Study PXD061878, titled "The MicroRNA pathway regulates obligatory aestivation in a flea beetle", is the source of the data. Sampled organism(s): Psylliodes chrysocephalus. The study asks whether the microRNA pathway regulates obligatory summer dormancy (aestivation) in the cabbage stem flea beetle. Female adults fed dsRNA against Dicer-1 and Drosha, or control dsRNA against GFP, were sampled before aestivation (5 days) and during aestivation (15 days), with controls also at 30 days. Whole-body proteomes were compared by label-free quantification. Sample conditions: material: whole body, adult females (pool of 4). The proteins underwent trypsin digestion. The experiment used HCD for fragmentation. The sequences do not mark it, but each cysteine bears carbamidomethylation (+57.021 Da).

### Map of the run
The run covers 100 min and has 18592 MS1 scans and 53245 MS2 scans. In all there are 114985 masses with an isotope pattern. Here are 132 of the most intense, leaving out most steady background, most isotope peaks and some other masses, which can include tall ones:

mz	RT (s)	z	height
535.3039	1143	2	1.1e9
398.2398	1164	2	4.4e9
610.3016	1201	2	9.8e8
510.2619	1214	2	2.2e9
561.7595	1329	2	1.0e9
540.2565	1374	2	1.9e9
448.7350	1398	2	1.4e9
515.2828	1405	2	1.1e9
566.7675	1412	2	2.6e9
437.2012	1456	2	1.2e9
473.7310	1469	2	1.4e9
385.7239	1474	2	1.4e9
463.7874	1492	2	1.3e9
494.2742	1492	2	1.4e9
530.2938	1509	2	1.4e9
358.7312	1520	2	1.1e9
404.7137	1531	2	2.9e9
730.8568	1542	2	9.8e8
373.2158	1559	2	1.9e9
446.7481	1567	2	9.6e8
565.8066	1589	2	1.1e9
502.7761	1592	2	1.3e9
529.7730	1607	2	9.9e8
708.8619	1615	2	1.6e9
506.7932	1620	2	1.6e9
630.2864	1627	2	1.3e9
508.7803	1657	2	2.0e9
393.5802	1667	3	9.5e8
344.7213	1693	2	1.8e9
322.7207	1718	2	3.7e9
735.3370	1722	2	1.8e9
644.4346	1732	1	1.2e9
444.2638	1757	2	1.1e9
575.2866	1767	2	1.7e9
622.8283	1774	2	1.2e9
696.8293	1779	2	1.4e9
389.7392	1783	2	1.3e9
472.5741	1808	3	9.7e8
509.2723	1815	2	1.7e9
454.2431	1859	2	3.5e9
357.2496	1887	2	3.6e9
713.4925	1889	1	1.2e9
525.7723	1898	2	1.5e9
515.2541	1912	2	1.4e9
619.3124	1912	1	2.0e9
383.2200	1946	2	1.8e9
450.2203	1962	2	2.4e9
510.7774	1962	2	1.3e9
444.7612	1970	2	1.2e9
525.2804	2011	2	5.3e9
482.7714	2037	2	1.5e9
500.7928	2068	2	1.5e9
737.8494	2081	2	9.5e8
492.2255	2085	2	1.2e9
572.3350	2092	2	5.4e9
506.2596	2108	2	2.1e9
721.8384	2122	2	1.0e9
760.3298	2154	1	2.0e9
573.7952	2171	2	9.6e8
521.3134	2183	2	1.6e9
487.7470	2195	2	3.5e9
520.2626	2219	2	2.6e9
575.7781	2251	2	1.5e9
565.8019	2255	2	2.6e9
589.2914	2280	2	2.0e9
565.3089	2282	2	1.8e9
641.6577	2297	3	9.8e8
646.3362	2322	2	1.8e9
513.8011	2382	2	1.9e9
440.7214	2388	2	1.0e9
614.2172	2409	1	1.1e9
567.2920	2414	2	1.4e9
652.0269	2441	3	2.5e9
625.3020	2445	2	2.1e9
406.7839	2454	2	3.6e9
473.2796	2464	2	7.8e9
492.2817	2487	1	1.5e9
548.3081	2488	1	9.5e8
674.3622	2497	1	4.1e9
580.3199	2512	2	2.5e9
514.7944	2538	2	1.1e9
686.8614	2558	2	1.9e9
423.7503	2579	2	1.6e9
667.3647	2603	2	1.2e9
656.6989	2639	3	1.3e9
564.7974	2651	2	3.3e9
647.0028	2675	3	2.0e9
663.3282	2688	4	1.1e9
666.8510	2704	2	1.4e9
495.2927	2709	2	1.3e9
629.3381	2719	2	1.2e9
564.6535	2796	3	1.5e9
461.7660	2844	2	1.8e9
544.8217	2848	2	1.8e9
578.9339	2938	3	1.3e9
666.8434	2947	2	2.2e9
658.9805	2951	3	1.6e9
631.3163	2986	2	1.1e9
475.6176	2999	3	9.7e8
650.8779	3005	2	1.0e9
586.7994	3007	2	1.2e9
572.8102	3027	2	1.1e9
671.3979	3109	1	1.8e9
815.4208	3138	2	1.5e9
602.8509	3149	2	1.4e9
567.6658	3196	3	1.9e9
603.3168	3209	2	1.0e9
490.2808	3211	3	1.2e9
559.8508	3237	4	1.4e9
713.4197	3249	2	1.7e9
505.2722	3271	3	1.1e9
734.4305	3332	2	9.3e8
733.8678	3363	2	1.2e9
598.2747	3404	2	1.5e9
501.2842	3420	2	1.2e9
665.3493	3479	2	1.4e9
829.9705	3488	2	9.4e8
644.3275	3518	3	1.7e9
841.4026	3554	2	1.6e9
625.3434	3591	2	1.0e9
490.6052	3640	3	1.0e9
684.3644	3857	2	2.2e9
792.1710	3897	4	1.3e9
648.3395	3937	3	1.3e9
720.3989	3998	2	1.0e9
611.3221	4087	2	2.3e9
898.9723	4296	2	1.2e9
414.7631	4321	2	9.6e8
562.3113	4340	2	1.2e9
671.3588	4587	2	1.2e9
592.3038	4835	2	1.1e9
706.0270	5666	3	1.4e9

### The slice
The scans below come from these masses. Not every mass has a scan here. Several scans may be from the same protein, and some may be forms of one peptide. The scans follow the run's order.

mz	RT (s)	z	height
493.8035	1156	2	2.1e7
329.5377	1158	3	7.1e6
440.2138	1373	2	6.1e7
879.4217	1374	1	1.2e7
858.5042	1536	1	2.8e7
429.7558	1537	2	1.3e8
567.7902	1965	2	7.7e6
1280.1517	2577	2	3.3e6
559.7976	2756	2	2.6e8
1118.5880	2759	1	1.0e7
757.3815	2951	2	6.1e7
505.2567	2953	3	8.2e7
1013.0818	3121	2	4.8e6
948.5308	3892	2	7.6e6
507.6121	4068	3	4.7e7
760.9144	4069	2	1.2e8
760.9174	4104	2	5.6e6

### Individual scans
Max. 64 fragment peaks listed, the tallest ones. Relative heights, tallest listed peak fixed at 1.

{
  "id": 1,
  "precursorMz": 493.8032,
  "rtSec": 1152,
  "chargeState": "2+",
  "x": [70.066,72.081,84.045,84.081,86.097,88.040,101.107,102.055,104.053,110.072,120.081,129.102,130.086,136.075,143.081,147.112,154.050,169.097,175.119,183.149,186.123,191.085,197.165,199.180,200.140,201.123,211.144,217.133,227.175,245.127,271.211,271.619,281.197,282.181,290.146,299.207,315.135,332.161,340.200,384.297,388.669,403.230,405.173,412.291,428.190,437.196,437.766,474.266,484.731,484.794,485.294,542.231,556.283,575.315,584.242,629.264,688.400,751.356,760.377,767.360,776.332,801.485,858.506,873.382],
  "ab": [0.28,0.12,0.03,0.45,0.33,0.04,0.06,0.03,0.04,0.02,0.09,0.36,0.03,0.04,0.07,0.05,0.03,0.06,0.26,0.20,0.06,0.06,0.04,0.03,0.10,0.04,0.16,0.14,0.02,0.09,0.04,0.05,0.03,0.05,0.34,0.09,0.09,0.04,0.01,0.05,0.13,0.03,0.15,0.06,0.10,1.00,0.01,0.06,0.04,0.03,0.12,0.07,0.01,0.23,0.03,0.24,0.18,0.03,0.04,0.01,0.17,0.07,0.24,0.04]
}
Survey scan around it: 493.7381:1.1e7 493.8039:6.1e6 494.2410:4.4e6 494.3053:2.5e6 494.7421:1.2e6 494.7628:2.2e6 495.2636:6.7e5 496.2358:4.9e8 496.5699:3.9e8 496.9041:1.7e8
Potential peptides:
* KGIITAVER - confident
Protein: Heat shock protein 60 (PSYICH_LOCUS5793, A0A9P0CME0)
Peak assignments: 84.081: imm(K-NH3); 86.097: imm(L/I); 175.119: y1; 858.506: y8; 575.315: y5; 688.400: y6; 72.081: imm(V); 485.294: prec-NH3²⁺; 299.207: b3; 801.485: y7; 474.266: y4; 412.291: b4; 186.123: b2; 169.097: b2-NH3; 101.107: a1; 282.181: b3-NH3; 384.297: a4; 271.211: a3; 102.055: imm(E); 281.197: b3-H2O; 484.794: prec-H2O²⁺; 403.230: y3; 84.045: imm(E-H2O)

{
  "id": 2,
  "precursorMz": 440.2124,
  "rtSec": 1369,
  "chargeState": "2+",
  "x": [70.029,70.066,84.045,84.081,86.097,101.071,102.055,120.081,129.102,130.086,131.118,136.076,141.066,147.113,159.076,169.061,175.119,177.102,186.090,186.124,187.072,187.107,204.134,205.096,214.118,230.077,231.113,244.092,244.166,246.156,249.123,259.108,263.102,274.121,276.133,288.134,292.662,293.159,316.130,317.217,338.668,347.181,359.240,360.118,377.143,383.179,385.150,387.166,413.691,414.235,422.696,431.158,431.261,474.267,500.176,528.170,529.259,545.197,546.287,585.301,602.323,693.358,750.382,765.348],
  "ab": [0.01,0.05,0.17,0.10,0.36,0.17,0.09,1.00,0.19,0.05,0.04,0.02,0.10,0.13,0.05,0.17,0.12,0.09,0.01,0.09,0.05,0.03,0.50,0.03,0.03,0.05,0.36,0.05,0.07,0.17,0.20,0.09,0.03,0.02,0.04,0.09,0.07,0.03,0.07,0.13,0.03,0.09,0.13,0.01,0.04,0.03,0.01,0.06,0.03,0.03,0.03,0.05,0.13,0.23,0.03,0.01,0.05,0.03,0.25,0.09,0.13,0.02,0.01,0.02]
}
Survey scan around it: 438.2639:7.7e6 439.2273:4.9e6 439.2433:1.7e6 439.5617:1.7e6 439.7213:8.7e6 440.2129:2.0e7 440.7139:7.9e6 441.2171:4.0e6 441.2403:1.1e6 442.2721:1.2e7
Potential peptides:
* EGFDNLGK - confident
Protein: Heat shock protein 60 (PSYICH_LOCUS5793, A0A9P0CME0)
Peak assignments: 120.081: imm(F); 204.134: y2; 86.097: imm(L/I); 546.287: y5; 129.102: y1-H2O; 84.045: imm(E-H2O); 169.061: b2-H2O; 431.261: y4; 317.217: y3; 147.113: y1; 84.081: imm(K-NH3); 102.055: a1; 347.181: y6²⁺; 177.102: GF-CO internal; 186.124: y2-H2O; 316.130: b3-H2O; 529.259: y5-NH3; 230.077: DN internal; 187.072: b2; 130.086: y1-NH3; 431.158: b4-H2O; 159.076: a2; 377.143: FDN internal; 338.668: y6-NH3²⁺; 263.102: FD internal; 414.235: y4-NH3; 205.096: GF internal; 545.197: b5-H2O; 187.107: y2-NH3; 693.358: y6; 750.382: y7

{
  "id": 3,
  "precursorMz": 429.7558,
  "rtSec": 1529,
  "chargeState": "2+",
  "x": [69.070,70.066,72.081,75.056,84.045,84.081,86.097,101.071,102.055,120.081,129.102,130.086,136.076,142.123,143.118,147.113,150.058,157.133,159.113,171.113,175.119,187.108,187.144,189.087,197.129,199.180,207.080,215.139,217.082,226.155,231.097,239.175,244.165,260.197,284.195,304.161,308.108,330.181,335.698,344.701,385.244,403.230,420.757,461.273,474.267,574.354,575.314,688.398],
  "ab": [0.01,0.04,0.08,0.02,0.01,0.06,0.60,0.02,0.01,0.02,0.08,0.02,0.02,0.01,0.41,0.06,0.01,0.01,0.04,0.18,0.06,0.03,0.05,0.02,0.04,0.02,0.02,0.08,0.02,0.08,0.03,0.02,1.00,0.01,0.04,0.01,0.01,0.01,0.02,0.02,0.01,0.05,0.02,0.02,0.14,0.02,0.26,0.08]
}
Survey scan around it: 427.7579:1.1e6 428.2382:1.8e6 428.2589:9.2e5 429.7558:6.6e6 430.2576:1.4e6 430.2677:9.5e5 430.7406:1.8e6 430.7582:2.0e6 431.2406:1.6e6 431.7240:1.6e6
Compared with scan 1, this peptide measures about 128.09 Da lighter. Shared peaks include that scan's y1, y3, y4, y5 and y6. Shifted by that mass: that scan's b3 to 171.113 (b2 here), b4 to 284.195 (b3 here).
Potential peptides:
* GIITAVER - confident
Protein: Heat shock protein 60 (PSYICH_LOCUS5793, A0A9P0CME0)
Peak assignments: 86.097: imm(L/I); 143.118: a2; 575.314: y5; 171.113: b2; 474.267: y4; 215.139: IT internal; 688.398: y6; 72.081: imm(V); 175.119: y1; 403.230: y3; 187.144: IT-CO internal; 197.129: IT-H2O internal; 284.195: b3; 344.701: y6²⁺; 335.698: y6-H2O²⁺; 385.244: b4; 304.161: y2; 102.055: imm(E); 84.045: imm(E-H2O)

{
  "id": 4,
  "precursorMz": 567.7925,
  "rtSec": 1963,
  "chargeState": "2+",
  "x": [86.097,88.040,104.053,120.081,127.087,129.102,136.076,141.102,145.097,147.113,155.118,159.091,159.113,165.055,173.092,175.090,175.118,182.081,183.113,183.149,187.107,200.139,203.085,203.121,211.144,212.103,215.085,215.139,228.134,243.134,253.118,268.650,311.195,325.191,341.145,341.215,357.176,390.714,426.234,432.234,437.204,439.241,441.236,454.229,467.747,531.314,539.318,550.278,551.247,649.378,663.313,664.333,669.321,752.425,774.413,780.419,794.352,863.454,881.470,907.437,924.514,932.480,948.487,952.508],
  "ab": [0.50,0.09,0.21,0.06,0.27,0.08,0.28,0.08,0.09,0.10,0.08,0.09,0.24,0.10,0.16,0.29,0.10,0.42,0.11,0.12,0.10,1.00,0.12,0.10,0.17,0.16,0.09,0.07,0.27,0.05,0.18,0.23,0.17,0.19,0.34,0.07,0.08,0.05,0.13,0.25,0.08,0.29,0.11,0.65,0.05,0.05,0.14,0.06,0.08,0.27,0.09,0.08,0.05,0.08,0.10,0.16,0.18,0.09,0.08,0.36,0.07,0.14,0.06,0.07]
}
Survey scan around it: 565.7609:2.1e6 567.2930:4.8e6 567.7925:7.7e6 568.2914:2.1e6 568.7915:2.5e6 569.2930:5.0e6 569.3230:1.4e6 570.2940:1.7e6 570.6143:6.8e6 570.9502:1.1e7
Potential peptides:
* SVGNLIADAM(ox)K - fairly confident
Protein: Heat shock protein 60 (PSYICH_LOCUS5793, A0A9P0CME0)
Peak assignments: 454.229: b5-NH3; 86.097: imm(L/I); 341.145: b4-NH3; 159.113: a2; 104.053: imm(M); 147.113: y1; 187.107: b2; 88.040: imm(D); 551.247: y5; 129.102: y1-H2O; 664.333: y6; 948.487: y9

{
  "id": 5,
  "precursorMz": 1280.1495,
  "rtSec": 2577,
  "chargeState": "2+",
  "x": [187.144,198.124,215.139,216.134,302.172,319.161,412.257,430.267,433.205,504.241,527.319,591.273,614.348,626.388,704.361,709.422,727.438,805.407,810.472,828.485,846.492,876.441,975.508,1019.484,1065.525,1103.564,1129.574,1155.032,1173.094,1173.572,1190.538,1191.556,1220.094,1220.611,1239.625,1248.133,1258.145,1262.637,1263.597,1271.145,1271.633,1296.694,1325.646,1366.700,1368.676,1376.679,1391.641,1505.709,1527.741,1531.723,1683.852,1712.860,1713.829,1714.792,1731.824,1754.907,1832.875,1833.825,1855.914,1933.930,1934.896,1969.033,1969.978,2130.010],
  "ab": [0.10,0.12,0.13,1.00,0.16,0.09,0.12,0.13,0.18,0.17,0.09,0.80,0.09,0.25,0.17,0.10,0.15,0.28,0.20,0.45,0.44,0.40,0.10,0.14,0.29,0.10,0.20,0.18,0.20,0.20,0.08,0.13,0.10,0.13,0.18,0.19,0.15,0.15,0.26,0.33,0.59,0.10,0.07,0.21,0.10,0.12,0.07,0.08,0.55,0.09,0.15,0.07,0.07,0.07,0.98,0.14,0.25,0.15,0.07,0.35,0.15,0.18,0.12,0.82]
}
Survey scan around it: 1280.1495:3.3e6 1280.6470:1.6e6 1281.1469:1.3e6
Potential peptides:
* TLSKPVTTPEEICQVATISANGDK - confident
Protein: Heat shock protein 60 (PSYICH_LOCUS5793, A0A9P0CME0)
Peak assignments: 216.134: SK internal; 1731.824: y16; 2130.010: y20; 591.273: y6; 1271.633: prec-NH3²⁺; 828.485: b8; 876.441: y9; 1933.930: y18; 1271.145: prec-H2O²⁺; 1065.525: y20²⁺; 805.407: y8; 1263.597: y12; 1832.875: y17; 626.388: b6; 810.472: b8-H2O; 1129.574: y21²⁺; 1173.094: y22²⁺; 1969.033: b18; 433.205: y4; 504.241: y5; 704.361: y7; 302.172: b3; 1683.852: b15; 727.438: b7; 1754.907: b16; 215.139: b2; 430.267: b4; 1220.611: y23-H2O²⁺; 1376.679: y13; 198.124: SK-H2O internal; 412.257: b4-H2O; 187.144: a2; 1103.564: y11; 709.422: b7-H2O; 1296.694: b12; 975.508: y10; 527.319: b5; 319.161: y3; 1505.709: y14; 1714.792: y16-NH3; 1713.829: y16-H2O

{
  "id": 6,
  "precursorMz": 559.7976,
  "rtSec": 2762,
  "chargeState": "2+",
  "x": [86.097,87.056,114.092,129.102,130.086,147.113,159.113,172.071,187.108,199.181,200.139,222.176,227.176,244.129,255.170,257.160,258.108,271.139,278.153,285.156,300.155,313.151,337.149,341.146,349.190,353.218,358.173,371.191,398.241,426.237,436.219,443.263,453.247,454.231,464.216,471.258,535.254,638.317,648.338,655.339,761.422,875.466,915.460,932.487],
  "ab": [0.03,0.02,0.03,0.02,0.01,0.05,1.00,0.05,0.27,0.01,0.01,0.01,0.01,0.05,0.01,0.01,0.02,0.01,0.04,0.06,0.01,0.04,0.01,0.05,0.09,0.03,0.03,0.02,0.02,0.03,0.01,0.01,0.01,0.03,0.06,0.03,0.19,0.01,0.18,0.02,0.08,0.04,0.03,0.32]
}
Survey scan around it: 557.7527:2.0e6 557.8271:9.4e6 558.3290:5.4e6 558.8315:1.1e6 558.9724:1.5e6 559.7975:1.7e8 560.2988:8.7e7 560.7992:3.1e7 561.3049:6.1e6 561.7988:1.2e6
Against scan 4, this peptide measures about 15.99 Da lighter. The peaks in common include that scan's b2 and y1. Shifted by that mass: scan 4's y5 to 535.254, y6 to 648.338, y9 to 932.487.
Potential peptides:
* SVGNLIADAMK - confident
Protein: Heat shock protein 60 (PSYICH_LOCUS5793, A0A9P0CME0)
Peak assignments: 159.113: a2; 932.487: y9; 187.108: b2; 535.254: y5; 648.338: y6; 349.190: y3; 761.422: y7; 464.216: y4; 285.156: GNL internal; 172.071: GN internal; 147.113: y1; 341.146: b4-NH3; 244.129: b3; 278.153: y2; 875.466: y8; 86.097: imm(L/I); 454.231: b5-NH3; 915.460: y9-NH3; 471.258: b5; 358.173: b4; 87.056: imm(N); 371.191: IADA internal; 129.102: y1-H2O; 258.108: ADA internal; 398.241: GNLI internal; 227.176: LI internal; 199.181: LI-CO internal; 130.086: y1-NH3; 443.263: a5; 271.139: VGN internal; 453.247: b5-H2O; 300.155: IAD internal

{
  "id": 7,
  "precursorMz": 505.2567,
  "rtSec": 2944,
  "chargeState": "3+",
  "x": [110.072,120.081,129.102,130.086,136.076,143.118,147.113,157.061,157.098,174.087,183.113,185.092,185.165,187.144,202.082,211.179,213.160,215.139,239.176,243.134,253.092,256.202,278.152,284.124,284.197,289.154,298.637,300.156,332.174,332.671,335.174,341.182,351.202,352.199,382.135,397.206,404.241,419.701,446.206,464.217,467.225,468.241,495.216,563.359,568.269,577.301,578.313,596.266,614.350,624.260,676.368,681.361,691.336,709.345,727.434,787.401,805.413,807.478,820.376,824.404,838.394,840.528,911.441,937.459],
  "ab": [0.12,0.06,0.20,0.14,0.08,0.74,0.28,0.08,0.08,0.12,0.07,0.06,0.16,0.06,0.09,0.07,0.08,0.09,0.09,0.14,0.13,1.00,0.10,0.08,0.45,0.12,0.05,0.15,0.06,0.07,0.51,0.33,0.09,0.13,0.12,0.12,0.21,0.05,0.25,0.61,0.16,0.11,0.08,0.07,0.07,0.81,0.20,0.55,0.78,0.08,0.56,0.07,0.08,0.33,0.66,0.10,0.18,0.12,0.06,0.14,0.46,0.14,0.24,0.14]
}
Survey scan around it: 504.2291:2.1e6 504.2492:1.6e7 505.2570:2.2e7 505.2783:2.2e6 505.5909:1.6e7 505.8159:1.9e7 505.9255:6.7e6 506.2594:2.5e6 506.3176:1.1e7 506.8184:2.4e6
Potential peptides:
* TLHDELEVIEGMK - confident
Protein: Heat shock protein 60 (PSYICH_LOCUS5793, A0A9P0CME0)
Peak assignments: 577.301: y5; 464.217: y4; 676.368: y6; 596.266: b5; 335.174: y3; 838.394: b7; 709.345: b6; 147.113: y1; 446.206: y4-H2O; 129.102: y1-H2O; 805.413: y7; 467.225: b4; 185.165: VI-CO internal; 300.156: IEG internal; 130.086: y1-NH3; 243.134: EL internal; 937.459: b8; 352.199: b3; 253.092: HD internal; 110.072: imm(H); 382.135: HDE internal; 289.154: y5²⁺; 278.152: y2; 787.401: y7-H2O; 215.139: b2; 495.216: LHDE internal; 213.160: VI internal; 691.336: b6-H2O; 568.269: a5; 681.361: a6; 187.144: a2; 820.376: b7-H2O; 419.701: b7²⁺; 298.637: b5²⁺

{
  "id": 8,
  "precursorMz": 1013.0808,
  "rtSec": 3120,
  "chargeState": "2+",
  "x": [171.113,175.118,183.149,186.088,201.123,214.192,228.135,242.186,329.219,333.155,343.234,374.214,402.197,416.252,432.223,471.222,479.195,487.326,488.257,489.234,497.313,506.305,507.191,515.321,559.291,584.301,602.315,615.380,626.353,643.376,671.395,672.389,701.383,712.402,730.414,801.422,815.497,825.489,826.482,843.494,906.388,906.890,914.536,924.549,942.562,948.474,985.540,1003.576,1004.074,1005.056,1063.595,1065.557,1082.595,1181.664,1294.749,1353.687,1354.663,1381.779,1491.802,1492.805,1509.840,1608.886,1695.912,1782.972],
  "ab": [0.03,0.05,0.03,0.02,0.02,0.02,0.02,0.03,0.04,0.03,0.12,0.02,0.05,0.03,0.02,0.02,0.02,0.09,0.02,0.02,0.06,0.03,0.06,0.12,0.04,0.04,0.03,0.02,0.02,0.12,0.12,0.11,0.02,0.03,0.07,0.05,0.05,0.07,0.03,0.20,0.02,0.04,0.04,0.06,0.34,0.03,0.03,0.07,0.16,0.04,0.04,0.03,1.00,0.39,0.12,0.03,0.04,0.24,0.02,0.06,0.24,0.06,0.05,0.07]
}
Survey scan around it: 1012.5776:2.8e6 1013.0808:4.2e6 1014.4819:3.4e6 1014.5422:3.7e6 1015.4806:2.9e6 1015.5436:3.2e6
Potential peptides:
* KISSVQSIVPALELANAQR as its M+1 isotope - confident
Protein: Heat shock protein 60 (PSYICH_LOCUS5793, A0A9P0CME0)
Peak assignments: 1082.595: y10; 1181.664: y11; 942.562: b9; 1381.779: y13; 1509.840: y14; 843.494: b8; 1004.074: prec-NH3²⁺; 515.321: b5; 1294.749: y12; 643.376: b6; 487.326: a5; 1003.576: prec-H2O²⁺; 1782.972: y17; 825.489: b8-H2O; 730.414: b7; 1492.805: y14-NH3; 497.313: b5-H2O; 924.549: b9-H2O; 815.497: a8; 175.118: y1; 801.422: y7; 402.197: SSVQ internal; 559.291: y5; 329.219: b3; 985.540: y9; 416.252: b4; 242.186: b2; 712.402: b7-H2O; 1065.557: y10-NH3; 228.135: VQ internal; 374.214: y3; 626.353: b6-NH3; 488.257: y4; 615.380: a6; 201.123: IS internal; 214.192: a2; 186.088: AN internal

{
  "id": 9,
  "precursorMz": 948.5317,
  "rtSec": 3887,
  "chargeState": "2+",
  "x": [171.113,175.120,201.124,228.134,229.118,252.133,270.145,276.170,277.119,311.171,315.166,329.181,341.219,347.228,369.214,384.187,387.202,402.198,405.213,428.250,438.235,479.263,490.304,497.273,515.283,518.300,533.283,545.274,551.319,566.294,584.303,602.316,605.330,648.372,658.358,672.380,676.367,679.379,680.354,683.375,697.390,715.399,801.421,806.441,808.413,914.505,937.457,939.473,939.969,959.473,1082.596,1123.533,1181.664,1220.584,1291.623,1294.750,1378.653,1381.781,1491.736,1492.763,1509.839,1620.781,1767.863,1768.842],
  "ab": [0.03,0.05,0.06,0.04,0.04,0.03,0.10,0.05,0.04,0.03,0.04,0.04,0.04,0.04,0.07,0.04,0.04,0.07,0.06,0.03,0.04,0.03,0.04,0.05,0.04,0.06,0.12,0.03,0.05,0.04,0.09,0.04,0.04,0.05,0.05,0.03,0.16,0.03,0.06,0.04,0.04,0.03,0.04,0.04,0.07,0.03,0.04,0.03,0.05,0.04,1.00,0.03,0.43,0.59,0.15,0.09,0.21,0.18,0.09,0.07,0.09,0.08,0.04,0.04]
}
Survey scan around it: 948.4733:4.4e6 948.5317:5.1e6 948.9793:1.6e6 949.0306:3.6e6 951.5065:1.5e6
Potential peptides:
* ISSVQSIVPALELANAQR - confident
Protein: Heat shock protein 60 (PSYICH_LOCUS5793, A0A9P0CME0)
Peak assignments: 1082.596: y10; 1181.664: y11; 1381.781: y13; 533.283: y10-NH3²⁺; 270.145: b3-H2O; 1294.750: y12; 584.303: b6-H2O; 1509.839: y14; 402.198: SSVQ internal; 369.214: b4-H2O; 201.124: b2; 497.273: b5-H2O; 175.120: y1; 602.316: b6; 515.283: b5; 697.390: b7-H2O; 228.134: VQ internal; 801.421: y7; 315.166: SVQ internal; 329.181: QSI internal; 672.380: y6; 428.250: VQSI internal; 715.399: b7; 311.171: QSI-H2O internal; 914.505: y8

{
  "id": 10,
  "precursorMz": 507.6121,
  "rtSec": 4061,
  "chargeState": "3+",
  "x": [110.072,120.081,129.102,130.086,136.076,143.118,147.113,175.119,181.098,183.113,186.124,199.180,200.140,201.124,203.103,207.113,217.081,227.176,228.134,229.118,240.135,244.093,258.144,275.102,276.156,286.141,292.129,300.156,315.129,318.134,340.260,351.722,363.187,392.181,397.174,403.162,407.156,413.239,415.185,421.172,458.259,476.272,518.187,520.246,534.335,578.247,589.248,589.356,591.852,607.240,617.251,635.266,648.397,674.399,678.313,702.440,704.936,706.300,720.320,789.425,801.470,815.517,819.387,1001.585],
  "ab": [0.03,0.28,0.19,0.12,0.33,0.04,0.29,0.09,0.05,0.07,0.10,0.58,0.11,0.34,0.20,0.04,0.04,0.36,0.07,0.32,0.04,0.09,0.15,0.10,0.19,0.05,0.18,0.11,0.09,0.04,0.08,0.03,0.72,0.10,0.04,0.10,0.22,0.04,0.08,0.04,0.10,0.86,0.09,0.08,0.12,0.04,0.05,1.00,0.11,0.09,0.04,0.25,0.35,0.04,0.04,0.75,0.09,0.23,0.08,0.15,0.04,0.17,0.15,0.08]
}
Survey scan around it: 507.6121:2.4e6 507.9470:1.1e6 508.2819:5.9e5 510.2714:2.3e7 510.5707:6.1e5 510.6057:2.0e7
Potential peptides:
* VEYQDALLLLSEK - confident
Protein: Heat shock protein 60 (PSYICH_LOCUS5793, A0A9P0CME0)
Peak assignments: 589.356: y5; 476.272: y4; 702.440: y6; 363.187: y3; 199.180: LL-CO internal; 227.176: LL internal; 201.124: a2; 136.076: imm(Y); 229.118: b2; 147.113: y1; 635.266: b5; 706.300: b6; 407.156: YQD internal; 129.102: y1-H2O; 276.156: y2; 292.129: YQ internal; 815.517: y7; 819.387: b7; 258.144: y2-H2O; 130.086: y1-NH3; 300.156: DAL internal; 458.259: y4-H2O; 392.181: b3; 403.162: EYQ-H2O internal; 244.093: QD internal; 315.129: QDA internal; 340.260: LLL internal; 520.246: b4; 1001.585: y9; 421.172: EYQ internal; 678.313: a6; 413.239: DALL internal; 617.251: b5-H2O; 217.081: SE internal; 351.722: y6²⁺

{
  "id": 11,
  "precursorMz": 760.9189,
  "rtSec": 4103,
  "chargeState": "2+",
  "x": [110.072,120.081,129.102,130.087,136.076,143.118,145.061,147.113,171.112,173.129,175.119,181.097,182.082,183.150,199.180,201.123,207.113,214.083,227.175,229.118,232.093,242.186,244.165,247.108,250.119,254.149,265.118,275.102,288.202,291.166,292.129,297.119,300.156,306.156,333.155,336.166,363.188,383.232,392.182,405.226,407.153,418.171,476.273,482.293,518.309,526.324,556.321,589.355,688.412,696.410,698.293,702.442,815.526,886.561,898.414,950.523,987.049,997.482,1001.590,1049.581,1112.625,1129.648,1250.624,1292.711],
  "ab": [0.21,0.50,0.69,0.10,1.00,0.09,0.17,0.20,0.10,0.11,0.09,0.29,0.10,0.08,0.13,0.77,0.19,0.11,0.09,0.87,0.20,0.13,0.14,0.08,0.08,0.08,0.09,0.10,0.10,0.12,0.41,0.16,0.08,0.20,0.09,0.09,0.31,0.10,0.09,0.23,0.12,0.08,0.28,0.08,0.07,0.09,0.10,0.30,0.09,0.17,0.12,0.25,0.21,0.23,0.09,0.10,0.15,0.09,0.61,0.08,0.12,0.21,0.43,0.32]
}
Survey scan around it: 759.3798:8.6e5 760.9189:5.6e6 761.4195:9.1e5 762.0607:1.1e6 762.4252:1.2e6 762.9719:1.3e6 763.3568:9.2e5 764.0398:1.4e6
Same neutral mass as scan 10, in a different charge state. Shared peaks include that scan's b3, y1, y3, y4, y5, y6, y7 and y9.
Potential peptides:
* VEYQDALLLLSEK - fairly confident
Protein: Heat shock protein 60 (PSYICH_LOCUS5793, A0A9P0CME0)
Peak assignments: 136.076: imm(Y); 229.118: b2; 201.123: a2; 129.102: y1-H2O; 1001.590: y9; 292.129: YQ internal; 1292.711: y11; 363.188: y3; 589.355: y5; 476.273: y4; 702.442: y6; 886.561: y8; 1129.648: y10; 815.526: y7; 147.113: y1; 199.180: LL-CO internal; 1112.625: y10-NH3; 407.153: YQD internal; 556.321: y10-H2O²⁺; 130.087: y1-NH3; 227.175: LL internal; 392.182: b3; 300.156: DAL internal

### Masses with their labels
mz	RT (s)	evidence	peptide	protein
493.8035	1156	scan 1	KGIITAVER	Heat shock protein 60 (A0A9P0CME0)
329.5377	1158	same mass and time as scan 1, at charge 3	KGIITAVER	Heat shock protein 60 (A0A9P0CME0)
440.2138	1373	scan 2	EGFDNLGK	Heat shock protein 60 (A0A9P0CME0)
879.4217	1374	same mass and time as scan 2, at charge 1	EGFDNLGK	Heat shock protein 60 (A0A9P0CME0)
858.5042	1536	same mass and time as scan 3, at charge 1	GIITAVER	Heat shock protein 60 (A0A9P0CME0)
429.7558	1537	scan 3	GIITAVER	Heat shock protein 60 (A0A9P0CME0)
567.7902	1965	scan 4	SVGNLIADAM(ox)K	Heat shock protein 60 (A0A9P0CME0)
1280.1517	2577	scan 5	TLSKPVTTPEEICQVATISANGDK	Heat shock protein 60 (A0A9P0CME0)
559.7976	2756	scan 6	SVGNLIADAMK	Heat shock protein 60 (A0A9P0CME0)
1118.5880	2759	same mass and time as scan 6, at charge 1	SVGNLIADAMK	Heat shock protein 60 (A0A9P0CME0)
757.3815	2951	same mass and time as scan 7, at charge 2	TLHDELEVIEGMK	Heat shock protein 60 (A0A9P0CME0)
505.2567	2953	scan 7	TLHDELEVIEGMK	Heat shock protein 60 (A0A9P0CME0)
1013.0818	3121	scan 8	KISSVQSIVPALELANAQR as its M+1 isotope	Heat shock protein 60 (A0A9P0CME0)
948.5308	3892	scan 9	ISSVQSIVPALELANAQR	Heat shock protein 60 (A0A9P0CME0)
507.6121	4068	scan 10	VEYQDALLLLSEK	Heat shock protein 60 (A0A9P0CME0)
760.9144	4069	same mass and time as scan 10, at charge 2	VEYQDALLLLSEK	Heat shock protein 60 (A0A9P0CME0)
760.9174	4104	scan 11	VEYQDALLLLSEK	Heat shock protein 60 (A0A9P0CME0)

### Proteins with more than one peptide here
- Scans 1, 2, 3, 4, 5, 6, 7, 8, 9, 10 and 11: 9 peptides of Heat shock protein 60 (PSYICH_LOCUS5793, A0A9P0CME0). These scans cover residues 126-133, 142-150, 157-191, 206-218 and 237-268 of its 573 residues.